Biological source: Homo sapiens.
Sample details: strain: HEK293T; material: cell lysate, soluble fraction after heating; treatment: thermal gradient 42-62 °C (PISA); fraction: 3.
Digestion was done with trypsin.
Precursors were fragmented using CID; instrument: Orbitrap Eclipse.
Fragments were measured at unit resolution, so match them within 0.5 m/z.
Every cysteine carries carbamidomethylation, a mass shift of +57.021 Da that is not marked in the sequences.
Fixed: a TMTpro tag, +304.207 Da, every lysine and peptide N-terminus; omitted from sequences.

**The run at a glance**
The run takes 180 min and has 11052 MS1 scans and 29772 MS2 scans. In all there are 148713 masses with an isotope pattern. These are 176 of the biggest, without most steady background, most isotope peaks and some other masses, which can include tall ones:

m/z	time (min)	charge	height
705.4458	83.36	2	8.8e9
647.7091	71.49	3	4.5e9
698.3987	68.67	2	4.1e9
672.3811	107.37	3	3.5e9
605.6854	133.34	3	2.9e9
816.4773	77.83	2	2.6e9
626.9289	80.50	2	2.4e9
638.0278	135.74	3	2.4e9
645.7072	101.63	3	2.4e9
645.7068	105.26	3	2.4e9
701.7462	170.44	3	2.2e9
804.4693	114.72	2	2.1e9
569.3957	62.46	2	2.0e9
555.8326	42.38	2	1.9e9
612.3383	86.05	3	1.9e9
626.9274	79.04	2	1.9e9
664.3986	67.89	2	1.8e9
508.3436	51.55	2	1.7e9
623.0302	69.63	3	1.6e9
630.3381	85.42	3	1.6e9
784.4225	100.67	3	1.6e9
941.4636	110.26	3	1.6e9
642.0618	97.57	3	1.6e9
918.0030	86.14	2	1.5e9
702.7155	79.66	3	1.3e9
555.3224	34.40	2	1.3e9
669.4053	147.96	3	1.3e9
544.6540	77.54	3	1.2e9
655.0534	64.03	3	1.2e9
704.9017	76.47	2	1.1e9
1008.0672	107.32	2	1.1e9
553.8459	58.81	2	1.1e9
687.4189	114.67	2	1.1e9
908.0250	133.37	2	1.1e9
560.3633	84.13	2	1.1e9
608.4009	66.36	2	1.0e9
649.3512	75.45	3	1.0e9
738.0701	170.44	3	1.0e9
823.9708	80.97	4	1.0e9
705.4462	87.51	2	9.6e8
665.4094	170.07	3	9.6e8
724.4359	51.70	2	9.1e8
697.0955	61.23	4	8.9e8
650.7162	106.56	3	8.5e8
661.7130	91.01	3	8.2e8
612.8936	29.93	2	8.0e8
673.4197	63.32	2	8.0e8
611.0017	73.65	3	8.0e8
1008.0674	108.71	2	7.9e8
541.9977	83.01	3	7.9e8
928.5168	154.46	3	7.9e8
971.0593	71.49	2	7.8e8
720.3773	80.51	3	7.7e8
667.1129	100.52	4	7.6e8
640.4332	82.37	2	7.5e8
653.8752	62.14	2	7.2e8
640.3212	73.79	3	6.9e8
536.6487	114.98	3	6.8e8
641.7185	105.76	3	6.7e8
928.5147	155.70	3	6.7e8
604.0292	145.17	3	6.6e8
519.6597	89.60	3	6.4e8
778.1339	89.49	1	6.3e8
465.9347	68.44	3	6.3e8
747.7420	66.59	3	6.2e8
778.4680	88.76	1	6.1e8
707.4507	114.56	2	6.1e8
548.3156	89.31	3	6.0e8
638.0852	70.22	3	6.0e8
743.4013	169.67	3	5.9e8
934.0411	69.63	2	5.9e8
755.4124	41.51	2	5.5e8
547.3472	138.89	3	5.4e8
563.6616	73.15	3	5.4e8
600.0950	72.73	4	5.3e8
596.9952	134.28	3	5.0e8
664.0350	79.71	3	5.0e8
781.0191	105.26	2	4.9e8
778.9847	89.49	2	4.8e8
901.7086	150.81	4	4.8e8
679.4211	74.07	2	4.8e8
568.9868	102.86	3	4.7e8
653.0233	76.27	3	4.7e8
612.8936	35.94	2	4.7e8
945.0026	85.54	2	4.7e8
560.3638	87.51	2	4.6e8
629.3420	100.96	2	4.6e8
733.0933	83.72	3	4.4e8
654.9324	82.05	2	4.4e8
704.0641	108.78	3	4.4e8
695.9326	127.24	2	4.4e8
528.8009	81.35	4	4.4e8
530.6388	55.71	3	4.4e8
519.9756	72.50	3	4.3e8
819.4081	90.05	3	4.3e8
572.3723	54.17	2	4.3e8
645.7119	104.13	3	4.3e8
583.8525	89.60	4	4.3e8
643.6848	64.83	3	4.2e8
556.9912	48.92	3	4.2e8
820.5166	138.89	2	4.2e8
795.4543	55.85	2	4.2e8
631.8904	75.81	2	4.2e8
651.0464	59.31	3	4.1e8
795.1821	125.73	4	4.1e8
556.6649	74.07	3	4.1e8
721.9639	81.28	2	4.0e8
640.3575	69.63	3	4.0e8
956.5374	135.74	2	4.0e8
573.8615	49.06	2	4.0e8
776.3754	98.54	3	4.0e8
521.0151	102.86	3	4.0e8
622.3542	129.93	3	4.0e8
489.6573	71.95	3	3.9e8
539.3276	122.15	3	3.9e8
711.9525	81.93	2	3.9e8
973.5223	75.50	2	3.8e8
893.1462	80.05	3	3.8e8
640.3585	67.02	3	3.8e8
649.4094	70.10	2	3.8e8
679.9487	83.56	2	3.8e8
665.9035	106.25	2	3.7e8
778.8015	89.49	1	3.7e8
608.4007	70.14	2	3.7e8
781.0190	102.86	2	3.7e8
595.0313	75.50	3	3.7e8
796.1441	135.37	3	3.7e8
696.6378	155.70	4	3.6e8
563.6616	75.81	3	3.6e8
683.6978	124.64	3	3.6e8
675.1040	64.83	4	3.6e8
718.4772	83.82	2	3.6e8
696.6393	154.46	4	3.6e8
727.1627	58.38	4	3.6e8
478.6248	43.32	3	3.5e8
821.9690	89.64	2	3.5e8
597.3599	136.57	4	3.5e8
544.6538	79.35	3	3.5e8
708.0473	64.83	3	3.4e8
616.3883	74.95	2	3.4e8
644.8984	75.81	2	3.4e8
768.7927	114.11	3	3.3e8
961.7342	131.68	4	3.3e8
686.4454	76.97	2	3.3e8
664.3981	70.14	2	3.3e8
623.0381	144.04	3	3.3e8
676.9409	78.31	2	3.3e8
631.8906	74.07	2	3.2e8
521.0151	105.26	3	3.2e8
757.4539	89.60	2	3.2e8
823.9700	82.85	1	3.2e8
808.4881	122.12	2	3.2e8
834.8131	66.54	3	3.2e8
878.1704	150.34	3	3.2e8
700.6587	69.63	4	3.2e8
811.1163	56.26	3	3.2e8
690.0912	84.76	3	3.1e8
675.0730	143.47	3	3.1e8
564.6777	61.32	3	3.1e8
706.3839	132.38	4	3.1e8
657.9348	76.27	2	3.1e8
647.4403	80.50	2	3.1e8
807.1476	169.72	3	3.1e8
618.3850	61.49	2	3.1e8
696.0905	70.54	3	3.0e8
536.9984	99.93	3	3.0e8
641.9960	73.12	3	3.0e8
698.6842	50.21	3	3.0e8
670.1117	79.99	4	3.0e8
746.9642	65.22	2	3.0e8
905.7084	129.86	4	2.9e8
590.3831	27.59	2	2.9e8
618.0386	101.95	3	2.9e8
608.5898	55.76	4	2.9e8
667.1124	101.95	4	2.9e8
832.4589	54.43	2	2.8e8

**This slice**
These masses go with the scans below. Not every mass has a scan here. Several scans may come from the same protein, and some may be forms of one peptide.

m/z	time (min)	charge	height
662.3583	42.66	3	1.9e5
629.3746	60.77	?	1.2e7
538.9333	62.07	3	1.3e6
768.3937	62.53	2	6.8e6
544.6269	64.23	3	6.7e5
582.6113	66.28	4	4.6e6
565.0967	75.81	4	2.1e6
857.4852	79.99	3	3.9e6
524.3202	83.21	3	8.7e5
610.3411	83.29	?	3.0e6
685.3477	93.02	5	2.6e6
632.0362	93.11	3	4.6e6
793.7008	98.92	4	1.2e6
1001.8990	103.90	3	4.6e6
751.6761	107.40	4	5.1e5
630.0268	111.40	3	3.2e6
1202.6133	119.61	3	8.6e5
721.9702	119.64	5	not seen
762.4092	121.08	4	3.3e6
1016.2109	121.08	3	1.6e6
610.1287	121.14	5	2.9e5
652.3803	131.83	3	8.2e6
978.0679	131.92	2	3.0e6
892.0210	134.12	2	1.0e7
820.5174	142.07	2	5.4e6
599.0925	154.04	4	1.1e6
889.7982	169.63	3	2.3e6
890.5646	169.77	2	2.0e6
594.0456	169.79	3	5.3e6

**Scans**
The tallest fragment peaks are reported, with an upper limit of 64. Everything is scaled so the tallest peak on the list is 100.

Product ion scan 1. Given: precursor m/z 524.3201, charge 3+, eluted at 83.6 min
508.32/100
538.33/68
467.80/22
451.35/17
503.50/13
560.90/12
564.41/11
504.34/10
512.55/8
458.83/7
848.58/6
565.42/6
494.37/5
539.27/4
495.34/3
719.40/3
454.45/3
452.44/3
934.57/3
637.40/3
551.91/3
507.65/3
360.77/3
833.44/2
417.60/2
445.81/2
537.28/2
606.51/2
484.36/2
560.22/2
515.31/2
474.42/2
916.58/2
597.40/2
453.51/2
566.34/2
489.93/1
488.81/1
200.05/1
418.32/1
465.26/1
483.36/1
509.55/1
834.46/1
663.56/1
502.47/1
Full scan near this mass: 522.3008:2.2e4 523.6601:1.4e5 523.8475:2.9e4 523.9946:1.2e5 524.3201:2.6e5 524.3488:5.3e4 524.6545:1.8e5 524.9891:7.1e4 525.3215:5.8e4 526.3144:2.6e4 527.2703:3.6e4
Assignments: b1 at 418.32; y1 at 451.35; y1 13C at 452.44; b6-H2O 2+ at 458.83; b6 2+ at 467.80; y6-H2O 2+ at 474.42; b7-H2O 2+ at 508.32; y2 at 538.33; y2 13C at 539.27; b8-H2O 2+ at 551.91; b8 2+ at 560.90; y3 at 637.40; b4 at 719.40; b5 at 833.44; b6 at 934.57
Peptide matches: {"LGMLNTVSK": "near certain"}

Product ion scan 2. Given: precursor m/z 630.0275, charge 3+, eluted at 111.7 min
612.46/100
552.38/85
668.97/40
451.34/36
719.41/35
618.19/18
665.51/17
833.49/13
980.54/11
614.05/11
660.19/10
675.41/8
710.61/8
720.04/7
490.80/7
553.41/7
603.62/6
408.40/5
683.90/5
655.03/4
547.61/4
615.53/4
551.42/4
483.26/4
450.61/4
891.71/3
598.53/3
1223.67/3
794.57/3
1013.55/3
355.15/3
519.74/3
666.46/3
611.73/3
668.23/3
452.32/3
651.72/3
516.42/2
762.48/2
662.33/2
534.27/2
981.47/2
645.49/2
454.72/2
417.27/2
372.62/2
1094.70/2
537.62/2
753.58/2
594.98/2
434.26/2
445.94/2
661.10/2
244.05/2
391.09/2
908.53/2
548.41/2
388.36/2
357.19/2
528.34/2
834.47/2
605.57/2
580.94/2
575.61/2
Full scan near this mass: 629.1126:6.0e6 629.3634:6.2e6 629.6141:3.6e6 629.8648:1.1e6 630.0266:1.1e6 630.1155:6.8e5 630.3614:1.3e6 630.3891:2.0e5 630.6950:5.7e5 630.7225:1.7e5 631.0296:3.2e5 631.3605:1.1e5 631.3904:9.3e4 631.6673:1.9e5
Assignments: b5 2+ at 417.27; y1 at 451.34; y1 13C at 452.32; y5 2+ at 454.72; b6 2+ at 490.80; y2 at 552.38; y2 13C at 553.41; b8 2+ at 612.46; b9-H2O 2+ at 660.19; y3 at 665.51; y3 13C at 666.46; b9 2+ at 668.97; b3 at 675.41; b10-H2O 2+ at 710.61; b10 2+ at 719.41; b4 at 762.48; y4 at 794.57; b5 at 833.49; b5 13C at 834.47; y5 at 908.53; b6 at 980.54; b6 13C at 981.47; b7 at 1094.70; b8 at 1223.67
Peptide matches: {"ELQSAFNEITK": "near certain"}

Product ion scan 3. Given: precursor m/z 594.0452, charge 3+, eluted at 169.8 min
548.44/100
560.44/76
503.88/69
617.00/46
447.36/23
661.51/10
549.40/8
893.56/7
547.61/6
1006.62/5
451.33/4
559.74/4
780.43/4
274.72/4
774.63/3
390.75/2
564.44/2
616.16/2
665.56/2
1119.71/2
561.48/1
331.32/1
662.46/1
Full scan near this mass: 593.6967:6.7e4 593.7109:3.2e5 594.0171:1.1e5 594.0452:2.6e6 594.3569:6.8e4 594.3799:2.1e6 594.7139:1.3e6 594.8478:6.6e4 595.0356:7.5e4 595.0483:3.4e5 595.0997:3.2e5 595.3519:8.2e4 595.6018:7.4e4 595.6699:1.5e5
Assignments: y2 2+ at 274.72; b5 2+ at 390.75; b6 2+ at 447.36; y1 at 451.33; b7 2+ at 503.88; y2 at 548.44; y2 13C at 549.40; b8 2+ at 560.44; b9 2+ at 617.00; y3 at 661.51; y3 13C at 662.46; y4 at 774.63; b5 at 780.43; b6 at 893.56; b7 at 1006.62; b8 at 1119.71
Peptide matches: {"AFADALLIIPK": "near certain"}

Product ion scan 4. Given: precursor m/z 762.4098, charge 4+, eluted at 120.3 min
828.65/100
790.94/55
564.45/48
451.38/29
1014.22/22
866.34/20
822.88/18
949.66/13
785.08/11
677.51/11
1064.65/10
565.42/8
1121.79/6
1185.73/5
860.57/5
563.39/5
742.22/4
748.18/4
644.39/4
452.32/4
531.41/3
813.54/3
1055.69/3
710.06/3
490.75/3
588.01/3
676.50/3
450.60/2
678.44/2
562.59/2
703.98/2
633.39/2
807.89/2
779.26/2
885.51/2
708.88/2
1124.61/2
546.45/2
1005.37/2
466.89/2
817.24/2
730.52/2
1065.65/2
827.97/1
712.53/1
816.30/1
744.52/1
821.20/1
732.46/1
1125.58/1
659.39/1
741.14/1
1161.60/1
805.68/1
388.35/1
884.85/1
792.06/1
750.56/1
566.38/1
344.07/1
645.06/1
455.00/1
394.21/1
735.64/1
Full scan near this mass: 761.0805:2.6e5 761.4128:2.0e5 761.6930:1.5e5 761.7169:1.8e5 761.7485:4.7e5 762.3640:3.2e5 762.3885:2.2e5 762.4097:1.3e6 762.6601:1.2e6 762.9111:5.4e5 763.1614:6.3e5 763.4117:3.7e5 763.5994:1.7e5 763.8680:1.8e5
Assignments: y1 at 451.38; y1 13C at 452.32; y2 at 564.45; y2 13C at 565.42; b3 at 633.39; y3 at 677.51; y3 13C at 678.44; y9 2+ at 703.98; b14 2+ at 949.66; b15 2+ at 1014.22; b16-H2O 2+ at 1055.69; b16 2+ at 1064.65; b17 2+ at 1121.79; b18 2+ at 1185.73
Peptide matches: {"AQEVEAELLESHQEETNQLLK": "near certain"}

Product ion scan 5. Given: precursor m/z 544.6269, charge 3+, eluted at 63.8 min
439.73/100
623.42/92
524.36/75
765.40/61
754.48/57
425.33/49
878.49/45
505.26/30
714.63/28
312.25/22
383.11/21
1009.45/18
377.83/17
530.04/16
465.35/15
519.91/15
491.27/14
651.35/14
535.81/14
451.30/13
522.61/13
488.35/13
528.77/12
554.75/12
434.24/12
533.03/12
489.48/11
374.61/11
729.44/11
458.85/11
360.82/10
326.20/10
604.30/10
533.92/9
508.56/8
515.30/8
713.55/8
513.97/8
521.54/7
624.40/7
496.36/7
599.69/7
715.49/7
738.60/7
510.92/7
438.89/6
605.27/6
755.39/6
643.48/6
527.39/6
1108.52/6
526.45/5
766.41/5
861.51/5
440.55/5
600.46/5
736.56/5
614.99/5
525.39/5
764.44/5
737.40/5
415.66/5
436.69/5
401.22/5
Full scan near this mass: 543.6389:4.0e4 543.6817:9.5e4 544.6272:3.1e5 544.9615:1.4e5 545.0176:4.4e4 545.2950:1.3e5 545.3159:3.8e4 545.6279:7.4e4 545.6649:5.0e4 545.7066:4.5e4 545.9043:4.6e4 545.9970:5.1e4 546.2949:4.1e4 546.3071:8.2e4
Assignments: y2 at 312.25; b3 2+ at 326.20; y6 2+ at 377.83; y3 at 425.33; y7 2+ at 434.24; b5 2+ at 439.73; b1 at 465.35; y8 2+ at 491.27; b6-H2O 2+ at 496.36; b6 2+ at 505.26; y4 at 524.36; y4 13C at 525.39; b7 2+ at 554.75; b8 2+ at 604.30; y5 at 623.42; y5 13C at 624.40; b3 at 651.35; b10 2+ at 729.44; y6 at 754.48; y6 13C at 755.39; b4 at 765.40; b4 13C at 766.41; b5 at 878.49; b6 at 1009.45; b7 at 1108.52
Peptide matches: {"CGENLMVVLHR": "near certain"}

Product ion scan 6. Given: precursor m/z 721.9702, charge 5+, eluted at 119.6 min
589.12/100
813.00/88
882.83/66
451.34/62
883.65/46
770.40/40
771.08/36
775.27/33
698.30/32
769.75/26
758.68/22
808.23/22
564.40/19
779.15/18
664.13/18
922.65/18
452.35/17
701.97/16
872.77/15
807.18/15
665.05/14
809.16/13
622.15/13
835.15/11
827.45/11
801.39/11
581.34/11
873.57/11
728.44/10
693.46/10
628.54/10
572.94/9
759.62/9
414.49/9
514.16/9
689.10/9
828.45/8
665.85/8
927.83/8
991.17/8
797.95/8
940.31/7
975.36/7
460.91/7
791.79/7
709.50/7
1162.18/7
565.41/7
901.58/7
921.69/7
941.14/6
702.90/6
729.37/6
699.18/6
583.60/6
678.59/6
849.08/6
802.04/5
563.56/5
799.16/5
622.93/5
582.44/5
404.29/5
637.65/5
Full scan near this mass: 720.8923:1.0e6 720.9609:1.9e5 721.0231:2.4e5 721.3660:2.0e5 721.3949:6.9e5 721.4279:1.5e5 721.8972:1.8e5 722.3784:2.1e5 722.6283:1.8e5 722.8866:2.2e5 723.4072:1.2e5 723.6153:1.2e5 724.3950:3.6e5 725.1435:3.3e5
Assignments: b7 2+ at 572.94; b2 at 581.34; b2 13C at 582.44; y13 3+ at 589.12; y9 2+ at 664.13; b3 at 728.44; b3 13C at 729.37; y11 2+ at 770.40; b4 at 827.45; y13 2+ at 882.83
Peptide matches: {"EFFVDDSEEIVEVPQPDPNQPKPEGR": "very likely"}

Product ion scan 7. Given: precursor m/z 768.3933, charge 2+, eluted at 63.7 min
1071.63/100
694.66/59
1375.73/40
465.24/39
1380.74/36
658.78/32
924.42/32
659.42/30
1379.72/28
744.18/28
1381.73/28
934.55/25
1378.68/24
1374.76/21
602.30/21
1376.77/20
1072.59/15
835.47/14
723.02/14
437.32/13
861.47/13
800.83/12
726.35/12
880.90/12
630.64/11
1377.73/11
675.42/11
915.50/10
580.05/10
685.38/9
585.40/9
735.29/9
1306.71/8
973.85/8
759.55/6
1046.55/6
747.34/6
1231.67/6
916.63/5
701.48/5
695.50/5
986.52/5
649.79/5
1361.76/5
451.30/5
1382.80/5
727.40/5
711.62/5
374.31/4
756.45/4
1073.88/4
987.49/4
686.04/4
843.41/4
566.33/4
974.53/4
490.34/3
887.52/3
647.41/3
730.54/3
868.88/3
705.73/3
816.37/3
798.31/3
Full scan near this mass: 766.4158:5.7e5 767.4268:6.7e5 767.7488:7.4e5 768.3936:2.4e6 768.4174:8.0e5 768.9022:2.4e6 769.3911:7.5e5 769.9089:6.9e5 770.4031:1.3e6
Assignments: a1 at 437.32; b1 at 465.24; y5-NH3 at 585.40; y5 at 602.30; a3 at 647.41; b3 at 675.42; y6 at 701.48; parent-H2O 2+ at 759.55; b4 at 835.47; y7-H2O at 843.41; y7 at 861.47; b5 at 934.55; y8 at 974.53; y9 at 1071.63; y9 13C at 1072.59; b9 at 1361.76
Peptide matches: {"CPICVPCGLR": "near certain"}

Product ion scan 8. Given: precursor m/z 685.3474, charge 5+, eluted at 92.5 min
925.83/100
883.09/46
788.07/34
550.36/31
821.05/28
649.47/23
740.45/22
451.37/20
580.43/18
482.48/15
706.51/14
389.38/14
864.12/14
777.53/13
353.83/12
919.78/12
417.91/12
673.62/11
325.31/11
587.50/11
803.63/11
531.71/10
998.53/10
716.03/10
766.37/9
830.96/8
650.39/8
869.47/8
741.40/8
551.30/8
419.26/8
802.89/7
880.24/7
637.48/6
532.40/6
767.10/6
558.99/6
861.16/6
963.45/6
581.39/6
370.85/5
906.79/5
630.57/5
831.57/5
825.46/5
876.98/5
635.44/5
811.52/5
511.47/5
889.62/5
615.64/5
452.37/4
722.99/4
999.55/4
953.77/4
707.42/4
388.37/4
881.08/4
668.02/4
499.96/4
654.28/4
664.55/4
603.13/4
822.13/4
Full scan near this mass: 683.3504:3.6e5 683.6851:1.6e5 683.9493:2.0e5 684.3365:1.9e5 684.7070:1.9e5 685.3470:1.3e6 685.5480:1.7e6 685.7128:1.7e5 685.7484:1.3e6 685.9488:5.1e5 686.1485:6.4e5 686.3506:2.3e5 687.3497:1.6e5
Assignments: b3 2+ at 325.31; b4 2+ at 353.83; b5 2+ at 389.38; b6 2+ at 417.91; b1 at 419.26; y1 at 451.37; y1 13C at 452.37; b7 2+ at 482.48; b2 at 550.36; b2 13C at 551.30; y2 at 580.43; y2 13C at 581.39; b3 at 649.47; b3 13C at 650.39; b4 at 706.51; b4 13C at 707.42; y6 2+ at 716.03; y3 at 740.45; y3 13C at 741.40; b5 at 777.53; y14 3+ at 788.07; y15 3+ at 821.05; y8 2+ at 830.96; y16 3+ at 864.12; y4 at 869.47; y17 3+ at 883.09; y19 3+ at 925.83; b7 at 963.45; y5 at 998.53; y5 13C at 999.55
Peptide matches: {"NMVGAGEVDEDLEVETKEECEK": "near certain"}

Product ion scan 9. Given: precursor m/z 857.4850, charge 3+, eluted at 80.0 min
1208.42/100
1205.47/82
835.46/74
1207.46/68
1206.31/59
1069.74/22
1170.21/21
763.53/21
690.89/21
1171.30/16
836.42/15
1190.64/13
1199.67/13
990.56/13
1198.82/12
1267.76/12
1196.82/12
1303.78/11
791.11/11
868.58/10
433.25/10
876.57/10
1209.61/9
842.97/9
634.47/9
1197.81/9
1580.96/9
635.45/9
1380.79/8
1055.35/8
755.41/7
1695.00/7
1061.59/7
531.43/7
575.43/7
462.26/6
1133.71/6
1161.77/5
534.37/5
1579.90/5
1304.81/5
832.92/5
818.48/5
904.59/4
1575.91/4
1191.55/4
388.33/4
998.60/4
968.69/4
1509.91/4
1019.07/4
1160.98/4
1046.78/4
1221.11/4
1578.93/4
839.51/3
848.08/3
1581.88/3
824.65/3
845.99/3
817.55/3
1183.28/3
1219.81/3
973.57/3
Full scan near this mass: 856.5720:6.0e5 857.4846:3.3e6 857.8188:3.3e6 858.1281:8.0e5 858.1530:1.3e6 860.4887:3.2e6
Assignments: b1 at 433.25; y4 at 462.26; b2 at 534.37; y5 at 575.43; y8 2+ at 634.47; y9 2+ at 690.89; y10 2+ at 755.41; b4 at 763.53; y11 2+ at 791.11; y7-H2O at 817.55; y7-NH3 at 818.48; y7 at 835.46; y7 13C at 836.42; y12 2+ at 848.08; b10 2+ at 868.58; b5 at 876.57; y13 2+ at 904.59; y14 2+ at 968.69; b6-NH3 at 973.57; b6 at 990.56; b12 2+ at 998.60; y15 2+ at 1019.07; b13 2+ at 1055.35; b7 at 1061.59; y16 2+ at 1069.74; b15 2+ at 1170.21; b8 at 1190.64; b8 13C at 1191.55; b16 2+ at 1198.82; y8 at 1267.76; b9 at 1303.78; b9 13C at 1304.81; y9 at 1380.79; y10 at 1509.91; y11 at 1580.96; y11 13C at 1581.88; y12 at 1695.00
Peptide matches: {"QTTQINAELKPYITEGR": "near certain"}

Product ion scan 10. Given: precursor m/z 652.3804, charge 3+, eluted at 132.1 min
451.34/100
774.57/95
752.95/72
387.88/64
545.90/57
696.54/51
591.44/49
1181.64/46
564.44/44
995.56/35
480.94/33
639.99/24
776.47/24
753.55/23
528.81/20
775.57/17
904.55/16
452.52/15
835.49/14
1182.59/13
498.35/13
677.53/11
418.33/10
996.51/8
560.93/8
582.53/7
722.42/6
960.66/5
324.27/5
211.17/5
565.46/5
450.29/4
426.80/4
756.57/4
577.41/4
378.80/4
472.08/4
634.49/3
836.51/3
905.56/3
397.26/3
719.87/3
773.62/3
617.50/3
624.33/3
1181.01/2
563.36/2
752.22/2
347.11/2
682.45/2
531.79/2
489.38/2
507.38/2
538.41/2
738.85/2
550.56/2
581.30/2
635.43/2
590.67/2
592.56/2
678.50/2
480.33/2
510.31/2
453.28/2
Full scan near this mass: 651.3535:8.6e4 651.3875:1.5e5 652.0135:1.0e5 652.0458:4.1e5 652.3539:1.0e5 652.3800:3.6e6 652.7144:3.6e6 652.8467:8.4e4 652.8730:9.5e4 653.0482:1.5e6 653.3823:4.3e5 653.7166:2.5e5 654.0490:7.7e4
Assignments: y4 2+ at 387.88; b5 2+ at 418.33; y1 at 451.34; y1 13C at 452.52; y5 2+ at 480.94; b6 2+ at 498.35; b2 at 507.38; y6 2+ at 560.93; y2 at 564.44; y2 13C at 565.46; b7-H2O 2+ at 582.53; b7 2+ at 591.44; y7 2+ at 617.50; b8 2+ at 639.99; y3 at 677.53; y3 13C at 678.50; b9 2+ at 696.54; b4 at 722.42; b10 2+ at 752.95; y4-H2O at 756.57; y4 at 774.57; b5 at 835.49; b5 13C at 836.51; y5 at 960.66; b6 at 995.56; b6 13C at 996.51; b7 at 1181.64; b7 13C at 1182.59
Peptide matches: {"TTSQLCWPLLK": "near certain"}

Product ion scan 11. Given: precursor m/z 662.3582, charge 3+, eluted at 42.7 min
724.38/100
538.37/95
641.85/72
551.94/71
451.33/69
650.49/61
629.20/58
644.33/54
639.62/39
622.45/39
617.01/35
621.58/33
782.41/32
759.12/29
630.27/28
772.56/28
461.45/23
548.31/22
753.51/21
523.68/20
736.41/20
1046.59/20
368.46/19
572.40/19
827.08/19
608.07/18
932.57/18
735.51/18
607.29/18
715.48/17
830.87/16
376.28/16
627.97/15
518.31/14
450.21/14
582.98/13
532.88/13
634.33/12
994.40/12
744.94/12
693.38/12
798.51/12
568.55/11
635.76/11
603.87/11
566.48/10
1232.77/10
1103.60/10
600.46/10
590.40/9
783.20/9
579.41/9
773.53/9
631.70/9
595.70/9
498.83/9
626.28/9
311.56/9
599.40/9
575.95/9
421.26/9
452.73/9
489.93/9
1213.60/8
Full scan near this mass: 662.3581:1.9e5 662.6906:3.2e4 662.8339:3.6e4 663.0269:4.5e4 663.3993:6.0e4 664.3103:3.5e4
Assignments: b1 at 376.28; y1 at 451.33; y7 2+ at 498.83; y2 at 538.37; b3 at 572.40; y9 2+ at 607.29; b10 2+ at 617.01; y3-NH3 at 622.45; y3 at 639.62; b12-H2O 2+ at 715.48; b12 2+ at 724.38; y4-NH3 at 736.41; y4 at 753.51; b13-H2O 2+ at 759.12; b5 at 772.56; b5 13C at 773.53; b6 at 932.57; b8 at 1046.59; b9 at 1103.60; y9 at 1213.60; b10 at 1232.77
Peptide matches: {"APVSICGGGENTSK": "near certain"}

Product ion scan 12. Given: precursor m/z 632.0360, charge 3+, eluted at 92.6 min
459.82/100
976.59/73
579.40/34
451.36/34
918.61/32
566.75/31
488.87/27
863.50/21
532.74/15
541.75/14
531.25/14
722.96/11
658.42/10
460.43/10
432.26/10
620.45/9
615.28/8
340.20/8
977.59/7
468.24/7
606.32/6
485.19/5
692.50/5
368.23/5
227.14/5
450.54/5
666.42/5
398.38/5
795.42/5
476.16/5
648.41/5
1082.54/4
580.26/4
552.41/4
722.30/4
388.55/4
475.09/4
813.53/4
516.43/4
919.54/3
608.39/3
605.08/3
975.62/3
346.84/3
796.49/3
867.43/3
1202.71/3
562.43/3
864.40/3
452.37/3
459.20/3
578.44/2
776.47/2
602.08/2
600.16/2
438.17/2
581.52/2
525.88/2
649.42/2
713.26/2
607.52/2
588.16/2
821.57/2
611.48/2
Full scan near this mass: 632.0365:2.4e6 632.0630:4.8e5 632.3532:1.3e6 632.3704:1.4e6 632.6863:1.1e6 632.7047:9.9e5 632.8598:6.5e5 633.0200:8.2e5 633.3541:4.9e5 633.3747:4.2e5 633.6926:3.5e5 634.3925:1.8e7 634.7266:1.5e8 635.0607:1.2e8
Assignments: y3 2+ at 346.84; b5 2+ at 432.26; y1 at 451.36; y1 13C at 452.37; y5 2+ at 459.82; b6 2+ at 488.87; y6 2+ at 516.43; y2-NH3 at 562.43; a3 at 578.44; y2 at 579.40; y2 13C at 580.26; b3 at 606.32; b9 2+ at 658.42; y3 at 692.50; y4 at 821.57; b5 at 863.50; b5 13C at 864.40; y5 at 918.61; y5 13C at 919.54; b6 at 976.59; b6 13C at 977.59; b8 at 1202.71
Peptide matches: {"AVMEQIPEIQK": "near certain"}

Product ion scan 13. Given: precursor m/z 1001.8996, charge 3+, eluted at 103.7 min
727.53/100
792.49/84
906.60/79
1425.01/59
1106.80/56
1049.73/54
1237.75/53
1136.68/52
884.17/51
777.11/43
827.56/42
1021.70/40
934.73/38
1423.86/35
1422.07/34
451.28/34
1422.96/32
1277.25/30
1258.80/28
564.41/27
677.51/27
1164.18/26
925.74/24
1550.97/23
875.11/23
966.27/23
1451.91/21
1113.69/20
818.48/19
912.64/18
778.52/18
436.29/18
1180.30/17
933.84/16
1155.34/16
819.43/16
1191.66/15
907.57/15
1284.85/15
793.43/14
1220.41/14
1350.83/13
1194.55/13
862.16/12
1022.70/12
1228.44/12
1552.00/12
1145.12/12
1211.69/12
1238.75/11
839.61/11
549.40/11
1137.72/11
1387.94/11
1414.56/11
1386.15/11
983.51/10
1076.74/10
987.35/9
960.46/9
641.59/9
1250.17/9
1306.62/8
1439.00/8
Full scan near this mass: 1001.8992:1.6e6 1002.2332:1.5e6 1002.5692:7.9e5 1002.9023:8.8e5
Assignments: b1 at 436.29; y1 at 451.28; b2 at 549.40; y2 at 564.41; b6 2+ at 641.59; y3 at 677.51; b8 2+ at 727.53; b9 2+ at 777.11; y4 at 778.52; b4 at 792.49; b4 13C at 793.43; b10 2+ at 827.56; y14 2+ at 862.16; b11-H2O 2+ at 875.11; b11 2+ at 884.17; y6 at 906.60; y6 13C at 907.57; b12-H2O 2+ at 925.74; b12 2+ at 934.73; y7 at 1021.70; y7 13C at 1022.70; b14 2+ at 1049.73; y16 2+ at 1106.80; b16 2+ at 1113.69; y8 at 1136.68; y8 13C at 1137.72; b17-H2O 2+ or y17-H2O 2+ at 1155.34; b17 2+ or y17 2+ at 1164.18; b18-H2O 2+ at 1211.69; y18 2+ at 1228.44; y9 at 1237.75; y9 13C at 1238.75; b19 2+ at 1277.25; y19 2+ at 1284.85; y10 at 1350.83; y11 at 1451.91; y12 at 1550.97; y12 13C at 1552.00
Peptide matches: {"MIQDGKGDVTITN(deam)DGATILK": "near certain"}

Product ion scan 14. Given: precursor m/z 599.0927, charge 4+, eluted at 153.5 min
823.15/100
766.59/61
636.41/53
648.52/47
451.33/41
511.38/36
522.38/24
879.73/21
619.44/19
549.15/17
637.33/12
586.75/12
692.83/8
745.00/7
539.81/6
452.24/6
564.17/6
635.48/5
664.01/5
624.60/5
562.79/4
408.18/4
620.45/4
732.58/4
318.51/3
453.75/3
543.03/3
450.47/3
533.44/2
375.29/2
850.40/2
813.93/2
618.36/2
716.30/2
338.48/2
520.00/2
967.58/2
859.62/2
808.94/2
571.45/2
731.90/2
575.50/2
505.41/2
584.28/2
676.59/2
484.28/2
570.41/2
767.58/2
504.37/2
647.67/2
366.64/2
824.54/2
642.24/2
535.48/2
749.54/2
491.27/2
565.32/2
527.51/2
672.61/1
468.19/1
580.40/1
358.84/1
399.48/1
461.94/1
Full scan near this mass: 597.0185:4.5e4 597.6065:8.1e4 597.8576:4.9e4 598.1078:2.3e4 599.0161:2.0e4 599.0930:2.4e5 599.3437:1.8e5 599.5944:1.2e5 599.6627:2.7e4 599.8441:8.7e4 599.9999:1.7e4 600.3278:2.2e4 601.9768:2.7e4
Assignments: y4 2+ at 375.29; y1 at 451.33; y1 13C at 452.24; y2 at 522.38; b8 2+ at 562.79; y3-H2O at 618.36; b9 2+ or y3-NH3 at 619.44; y8 2+ at 635.48; y3 at 636.41; y3 13C at 637.33; b10 2+ at 692.83; b11 2+ at 766.59; b12 2+ at 823.15; y12 2+ at 859.62; b13 2+ at 879.73
Peptide matches: {"AQATPDHVLFM(ox)LLNAK": "near certain"}

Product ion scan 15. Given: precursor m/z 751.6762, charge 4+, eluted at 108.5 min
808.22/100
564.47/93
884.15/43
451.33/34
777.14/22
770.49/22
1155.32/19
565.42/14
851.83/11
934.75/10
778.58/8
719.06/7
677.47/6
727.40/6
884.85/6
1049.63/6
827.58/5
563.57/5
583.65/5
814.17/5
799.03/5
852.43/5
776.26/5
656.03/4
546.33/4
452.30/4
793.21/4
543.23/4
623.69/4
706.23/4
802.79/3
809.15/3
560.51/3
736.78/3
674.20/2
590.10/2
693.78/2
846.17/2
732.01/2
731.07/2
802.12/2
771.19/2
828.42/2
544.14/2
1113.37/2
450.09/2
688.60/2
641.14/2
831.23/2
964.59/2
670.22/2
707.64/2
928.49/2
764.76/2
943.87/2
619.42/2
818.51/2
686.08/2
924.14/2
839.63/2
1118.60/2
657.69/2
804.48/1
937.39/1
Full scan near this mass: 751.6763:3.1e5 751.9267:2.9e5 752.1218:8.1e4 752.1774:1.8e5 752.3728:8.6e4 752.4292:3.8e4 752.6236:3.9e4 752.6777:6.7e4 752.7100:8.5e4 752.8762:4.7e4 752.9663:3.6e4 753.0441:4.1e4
The same neutral mass as scan 13, in a different charge state, but 5 min later. The peaks in common include scan 13's b9 2+, b10 2+, b11 2+, b12 2+, b14 2+, y1, y2 and y4.
Assignments: y1 at 451.33; y1 13C at 452.30; y2 at 564.47; y2 13C at 565.42; b8 2+ at 727.40; y17-H2O 3+ at 770.49; b9 2+ at 777.14; y4 at 778.58; b10 2+ at 827.58; b11 2+ at 884.15; b12 2+ at 934.75; b14 2+ at 1049.63; b17-H2O 2+ or y17-H2O 2+ at 1155.32
Peptide matches: {"MIQDGKGDVTITN(deam)DGATILK": "very likely"}

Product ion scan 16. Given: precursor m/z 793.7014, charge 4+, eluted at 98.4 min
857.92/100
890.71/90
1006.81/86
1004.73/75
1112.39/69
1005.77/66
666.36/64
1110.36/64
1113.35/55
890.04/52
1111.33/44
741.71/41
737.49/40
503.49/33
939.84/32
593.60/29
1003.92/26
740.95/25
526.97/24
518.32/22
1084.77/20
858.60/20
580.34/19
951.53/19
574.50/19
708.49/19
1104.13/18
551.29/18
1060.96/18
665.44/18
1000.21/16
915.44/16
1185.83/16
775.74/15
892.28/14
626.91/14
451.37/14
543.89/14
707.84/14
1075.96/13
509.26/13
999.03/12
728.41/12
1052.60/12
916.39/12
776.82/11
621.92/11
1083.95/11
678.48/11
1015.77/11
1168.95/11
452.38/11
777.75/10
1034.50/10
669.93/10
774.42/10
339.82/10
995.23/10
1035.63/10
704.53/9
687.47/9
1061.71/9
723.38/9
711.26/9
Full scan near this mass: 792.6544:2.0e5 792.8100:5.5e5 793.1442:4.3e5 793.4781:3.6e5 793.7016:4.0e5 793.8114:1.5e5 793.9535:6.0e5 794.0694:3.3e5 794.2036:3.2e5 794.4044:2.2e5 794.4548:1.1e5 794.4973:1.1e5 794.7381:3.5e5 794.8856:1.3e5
Assignments: y3 2+ at 339.82; y6 2+ at 503.49; b2 at 509.26; b3 at 580.34; y11 3+ at 626.91; y12 3+ at 669.93; y3 at 678.48; b4 at 708.49; y10 2+ at 890.04; y11 2+ at 939.84; b6 at 951.53; b7-H2O at 1034.50; b7 at 1052.60; y13 2+ at 1060.96; y15 2+ at 1168.95
Peptide matches: {"FGAQQDTIEVPEKDLVDKAR": "near certain"}

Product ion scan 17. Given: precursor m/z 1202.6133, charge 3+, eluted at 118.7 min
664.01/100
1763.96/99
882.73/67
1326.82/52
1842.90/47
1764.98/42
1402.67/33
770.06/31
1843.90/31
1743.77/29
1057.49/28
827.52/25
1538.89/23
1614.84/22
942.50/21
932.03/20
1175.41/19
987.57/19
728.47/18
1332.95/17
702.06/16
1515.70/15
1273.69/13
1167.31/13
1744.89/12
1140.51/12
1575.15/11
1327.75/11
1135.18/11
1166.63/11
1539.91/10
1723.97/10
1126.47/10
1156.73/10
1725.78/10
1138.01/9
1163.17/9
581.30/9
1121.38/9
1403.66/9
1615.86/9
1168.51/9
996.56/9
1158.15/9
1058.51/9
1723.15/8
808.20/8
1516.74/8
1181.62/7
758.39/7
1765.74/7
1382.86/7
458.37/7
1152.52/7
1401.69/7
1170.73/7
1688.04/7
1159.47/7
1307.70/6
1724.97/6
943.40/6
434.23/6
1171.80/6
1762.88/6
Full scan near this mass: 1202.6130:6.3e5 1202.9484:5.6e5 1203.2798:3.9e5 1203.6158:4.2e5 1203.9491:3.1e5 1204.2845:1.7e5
The same neutral mass as scan 6, in a different charge state. Shared peaks include that scan's b2, b3, b4, y9 2+, y11 2+ and y13 2+.
Assignments: b1 at 434.23; y4 at 458.37; b2 at 581.30; y9 2+ at 664.01; b9 2+ at 702.06; b3 at 728.47; b10 2+ at 758.39; y11 2+ at 770.06; b4 at 827.52; y13 2+ at 882.73; y14 2+ at 932.03; b5 at 942.50; b5 13C at 943.40; y6 at 987.57; y15 2+ at 996.56; b6 at 1057.49; b6 13C at 1058.51; b7-H2O at 1126.47; b17 2+ at 1140.51; y18-H2O 2+ at 1158.15; y18 2+ at 1167.31; b8 at 1273.69; y9 at 1326.82; y9 13C at 1327.75; y21 2+ at 1332.95; b9 at 1402.67; b9 13C at 1403.66; b10 at 1515.70; b10 13C at 1516.74; y11 at 1538.89; y11 13C at 1539.91; b22 2+ at 1575.15; b11 at 1614.84; b11 13C at 1615.86; b24 2+ at 1688.04; b12-H2O at 1725.78; b12 at 1743.77; b12 13C at 1744.89; y13 at 1763.96; y13 13C at 1764.98; b13 at 1842.90; b13 13C at 1843.90
Peptide matches: {"EFFVDDSEEIVEVPQPDPNQPKPEGR": "near certain"}

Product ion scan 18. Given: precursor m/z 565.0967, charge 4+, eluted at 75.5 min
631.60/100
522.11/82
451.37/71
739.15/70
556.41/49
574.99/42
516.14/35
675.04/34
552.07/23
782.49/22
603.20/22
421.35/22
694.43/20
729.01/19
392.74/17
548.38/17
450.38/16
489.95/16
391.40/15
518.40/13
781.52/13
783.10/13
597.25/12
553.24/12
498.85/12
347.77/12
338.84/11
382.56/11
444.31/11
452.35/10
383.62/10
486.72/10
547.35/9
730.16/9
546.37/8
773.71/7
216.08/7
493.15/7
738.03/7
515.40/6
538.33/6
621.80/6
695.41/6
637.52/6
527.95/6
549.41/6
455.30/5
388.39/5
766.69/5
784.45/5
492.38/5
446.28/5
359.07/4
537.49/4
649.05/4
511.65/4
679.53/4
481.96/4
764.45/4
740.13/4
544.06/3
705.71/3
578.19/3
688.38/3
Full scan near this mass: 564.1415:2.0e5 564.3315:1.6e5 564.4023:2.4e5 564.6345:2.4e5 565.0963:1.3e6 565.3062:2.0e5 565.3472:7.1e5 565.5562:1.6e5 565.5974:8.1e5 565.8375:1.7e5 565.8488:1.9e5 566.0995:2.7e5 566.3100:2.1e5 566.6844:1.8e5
Assignments: y3 2+ at 347.77; y4 2+ at 391.40; y1 at 451.37; y1 13C at 452.35; b3 2+ or y6-H2O 2+ at 489.95; y6 2+ at 498.85; b4 2+ at 518.40; y2-H2O at 548.38; b5 2+ at 574.99; b6 2+ at 631.60; b7 2+ at 675.04; y3 at 694.43; y3 13C at 695.41; b8 2+ at 739.15; y4-NH3 at 764.45; y4 at 781.52; b9 2+ at 782.49
Peptide matches: {"KLQGILSQSQDK": "near certain"}

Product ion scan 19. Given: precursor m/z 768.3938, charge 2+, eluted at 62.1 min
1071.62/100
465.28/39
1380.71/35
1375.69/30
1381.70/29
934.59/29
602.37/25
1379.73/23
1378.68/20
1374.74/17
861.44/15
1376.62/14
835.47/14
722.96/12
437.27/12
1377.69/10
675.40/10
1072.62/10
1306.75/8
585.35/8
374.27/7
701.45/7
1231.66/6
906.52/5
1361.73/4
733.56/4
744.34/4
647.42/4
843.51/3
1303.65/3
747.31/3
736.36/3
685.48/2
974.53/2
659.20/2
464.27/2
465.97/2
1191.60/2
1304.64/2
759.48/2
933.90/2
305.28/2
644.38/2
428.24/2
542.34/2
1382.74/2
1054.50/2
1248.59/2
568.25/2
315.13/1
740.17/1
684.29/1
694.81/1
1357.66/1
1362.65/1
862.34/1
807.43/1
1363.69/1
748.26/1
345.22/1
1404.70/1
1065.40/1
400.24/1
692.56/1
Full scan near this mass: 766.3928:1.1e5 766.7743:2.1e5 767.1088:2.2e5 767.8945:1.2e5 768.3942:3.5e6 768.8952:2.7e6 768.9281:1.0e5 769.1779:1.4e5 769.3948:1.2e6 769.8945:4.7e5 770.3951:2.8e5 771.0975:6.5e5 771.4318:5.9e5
The same precursor as scan 7, but 2 min earlier. The peaks in common include that scan's b4, b5, b9, y5, y6, y7, y8 and y9.
Assignments: a1 at 437.27; b1 at 465.28; y5-NH3 at 585.35; y5 at 602.37; a3 at 647.42; b3 at 675.40; y6 at 701.45; b4 at 835.47; y7-H2O at 843.51; y7 at 861.44; y7 13C at 862.34; a5 at 906.52; b5 at 934.59; y8 at 974.53; y9 at 1071.62; y9 13C at 1072.62; b7 at 1191.60; b8-NH3 at 1231.66; b9 at 1361.73; b9 13C at 1362.65
Peptide matches: {"CPICVPCGLR": "near certain"}

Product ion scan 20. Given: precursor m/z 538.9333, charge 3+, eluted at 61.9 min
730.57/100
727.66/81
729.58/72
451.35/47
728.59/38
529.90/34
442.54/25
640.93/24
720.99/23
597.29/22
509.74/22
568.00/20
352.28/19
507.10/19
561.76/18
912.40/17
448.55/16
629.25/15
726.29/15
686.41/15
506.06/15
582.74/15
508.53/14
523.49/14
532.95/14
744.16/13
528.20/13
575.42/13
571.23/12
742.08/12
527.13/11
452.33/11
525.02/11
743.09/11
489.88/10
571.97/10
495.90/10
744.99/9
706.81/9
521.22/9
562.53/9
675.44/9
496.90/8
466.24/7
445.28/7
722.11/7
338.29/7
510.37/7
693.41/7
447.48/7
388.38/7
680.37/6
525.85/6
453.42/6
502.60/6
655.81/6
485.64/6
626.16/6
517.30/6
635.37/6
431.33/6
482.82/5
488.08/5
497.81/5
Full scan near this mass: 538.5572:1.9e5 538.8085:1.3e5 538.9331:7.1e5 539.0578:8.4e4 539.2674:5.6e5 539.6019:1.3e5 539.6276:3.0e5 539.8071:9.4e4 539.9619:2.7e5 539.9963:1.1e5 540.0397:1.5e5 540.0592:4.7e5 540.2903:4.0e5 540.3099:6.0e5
Assignments: b3 2+ at 352.28; b4 2+ at 445.28; y3 at 466.24; b5 2+ at 509.74; y7 2+ at 521.22; b6 2+ at 575.42; y4 at 597.29; b7 2+ at 640.93; a3 at 675.44; b3-NH3 at 686.41; b8 2+ at 720.99; y5 at 726.29; y6 at 912.40
Peptide matches: {"RLEWEMMCR": "near certain"}

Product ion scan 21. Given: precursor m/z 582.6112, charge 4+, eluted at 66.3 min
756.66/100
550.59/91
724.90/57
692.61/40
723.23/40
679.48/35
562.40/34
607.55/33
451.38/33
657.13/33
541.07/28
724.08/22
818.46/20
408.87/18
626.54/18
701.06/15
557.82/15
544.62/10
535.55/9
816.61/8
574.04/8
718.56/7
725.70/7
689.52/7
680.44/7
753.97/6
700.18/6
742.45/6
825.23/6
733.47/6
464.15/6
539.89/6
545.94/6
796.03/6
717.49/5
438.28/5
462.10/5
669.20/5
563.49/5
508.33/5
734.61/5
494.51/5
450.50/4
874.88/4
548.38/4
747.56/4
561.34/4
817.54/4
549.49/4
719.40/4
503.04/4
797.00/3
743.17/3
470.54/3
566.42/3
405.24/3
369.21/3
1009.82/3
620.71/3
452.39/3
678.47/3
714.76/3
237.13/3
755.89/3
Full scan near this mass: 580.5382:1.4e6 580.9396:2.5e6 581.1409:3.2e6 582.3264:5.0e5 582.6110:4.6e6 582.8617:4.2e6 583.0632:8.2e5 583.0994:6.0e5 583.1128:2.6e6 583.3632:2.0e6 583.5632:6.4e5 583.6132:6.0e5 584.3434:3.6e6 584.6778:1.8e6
Assignments: y4 2+ at 408.87; y1 at 451.38; y1 13C at 452.39; y6 2+ at 508.33; b9-H2O 3+ at 544.62; b9 3+ at 550.59; y7 2+ at 557.82; b5 2+ at 607.55; b11 3+ at 626.54; b6 2+ at 657.13; y3 at 679.48; y3 13C at 680.44; b7 2+ at 692.61; b8 2+ at 756.66; y11 2+ at 796.03; y4 at 816.61; y4 13C at 817.54; b9 2+ at 825.23
Peptide matches: {"KYSLIVAQHVEK": "near certain"}

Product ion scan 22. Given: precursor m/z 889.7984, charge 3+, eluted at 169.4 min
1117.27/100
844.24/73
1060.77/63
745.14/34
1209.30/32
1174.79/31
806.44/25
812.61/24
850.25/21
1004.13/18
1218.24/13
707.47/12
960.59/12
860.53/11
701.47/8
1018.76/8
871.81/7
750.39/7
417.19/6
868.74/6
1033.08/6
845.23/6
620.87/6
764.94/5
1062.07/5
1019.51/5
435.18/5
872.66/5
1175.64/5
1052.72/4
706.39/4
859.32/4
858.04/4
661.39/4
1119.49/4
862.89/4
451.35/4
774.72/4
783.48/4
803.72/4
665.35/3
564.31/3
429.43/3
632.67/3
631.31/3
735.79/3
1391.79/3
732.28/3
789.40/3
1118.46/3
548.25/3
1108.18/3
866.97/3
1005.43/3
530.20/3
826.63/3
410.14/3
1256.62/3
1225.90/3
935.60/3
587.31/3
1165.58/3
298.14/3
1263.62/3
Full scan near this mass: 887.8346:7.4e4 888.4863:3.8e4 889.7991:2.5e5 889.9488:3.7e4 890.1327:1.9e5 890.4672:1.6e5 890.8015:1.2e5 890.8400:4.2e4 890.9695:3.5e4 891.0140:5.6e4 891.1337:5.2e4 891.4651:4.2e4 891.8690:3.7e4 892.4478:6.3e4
Assignments: y4-H2O at 417.19; y4 at 435.18; y5-H2O at 530.20; y5 at 548.25; b4 at 732.28; y15 2+ at 812.61; b5 at 860.53; b15 2+ at 960.59; y19 2+ or b16 2+ at 1004.13; b17 2+ at 1060.77; b18 2+ at 1117.27; b19 2+ at 1174.79; b20-H2O 2+ at 1209.30; b20 2+ at 1218.24
Peptide matches: {"LNEAQPSTIATSMRDSLIDSLT": "near certain"}

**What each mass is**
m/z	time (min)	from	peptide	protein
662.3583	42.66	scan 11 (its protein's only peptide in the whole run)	APVSICGGGENTSK	PJA1 (rests on one peptide)
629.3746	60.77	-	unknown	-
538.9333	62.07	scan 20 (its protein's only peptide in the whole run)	RLEWEMMCR	RRP15 (rests on one peptide)
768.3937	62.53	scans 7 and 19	CPICVPCGLR	XPO5
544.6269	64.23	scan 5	CGENLMVVLHR	INTS10
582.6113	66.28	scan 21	KYSLIVAQHVEK	GOLGA4
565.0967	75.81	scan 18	KLQGILSQSQDK	GOLGA4
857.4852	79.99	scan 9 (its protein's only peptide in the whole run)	QTTQINAELKPYITEGR	OXNAD1 (rests on one peptide)
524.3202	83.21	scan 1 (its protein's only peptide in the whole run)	LGMLNTVSK	SH3GL3 (rests on one peptide)
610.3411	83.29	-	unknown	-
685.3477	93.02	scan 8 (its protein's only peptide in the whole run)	NMVGAGEVDEDLEVETKEECEK	RBM17 (rests on one peptide)
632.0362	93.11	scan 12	AVMEQIPEIQK	XPO5
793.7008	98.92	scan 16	FGAQQDTIEVPEKDLVDKAR	MCM2
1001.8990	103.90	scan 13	MIQDGKGDVTITN(deam)DGATILK	CCT4
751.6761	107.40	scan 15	MIQDGKGDVTITN(deam)DGATILK	CCT4
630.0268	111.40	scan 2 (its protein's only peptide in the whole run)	ELQSAFNEITK	CENPE (rests on one peptide)
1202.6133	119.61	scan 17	EFFVDDSEEIVEVPQPDPNQPKPEGR	DIP2B
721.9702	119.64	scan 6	EFFVDDSEEIVEVPQPDPNQPKPEGR	DIP2B
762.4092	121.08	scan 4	AQEVEAELLESHQEETNQLLK	GOLGA4
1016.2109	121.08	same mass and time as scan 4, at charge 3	AQEVEAELLESHQEETNQLLK	GOLGA4
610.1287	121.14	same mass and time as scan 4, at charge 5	AQEVEAELLESHQEETNQLLK	GOLGA4
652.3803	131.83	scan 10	TTSQLCWPLLK	XPO5
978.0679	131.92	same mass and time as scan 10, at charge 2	TTSQLCWPLLK	XPO5
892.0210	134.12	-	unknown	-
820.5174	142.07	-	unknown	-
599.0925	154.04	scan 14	AQATPDHVLFM(ox)LLNAK	DIP2B
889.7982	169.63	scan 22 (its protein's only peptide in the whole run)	LNEAQPSTIATSMRDSLIDSLT	EIF6 (rests on one peptide)
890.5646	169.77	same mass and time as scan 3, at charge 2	AFADALLIIPK	CCT6A (or a close relative)
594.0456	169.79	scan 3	AFADALLIIPK	CCT6A (or a close relative)

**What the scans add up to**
- Scans 4, 18 and 21: 3 peptides of Golgin subfamily A member 4 (GOLGA4, Q13439). These scans cover residues 173-184, 1807-1818 and 2023-2043 of its 2230 residues.
- Scans 6, 14 and 17: 2 peptides of Disco-interacting protein 2 homolog B (DIP2B, Q9P265). These scans cover residues 294-319 and 999-1014 of its 1576 residues.
- Scans 7, 10, 12 and 19: 3 peptides of Exportin-5 (XPO5, Q9HAV4). These scans cover residues 44-53, 1047-1057 and 1113-1123 of its 1204 residues.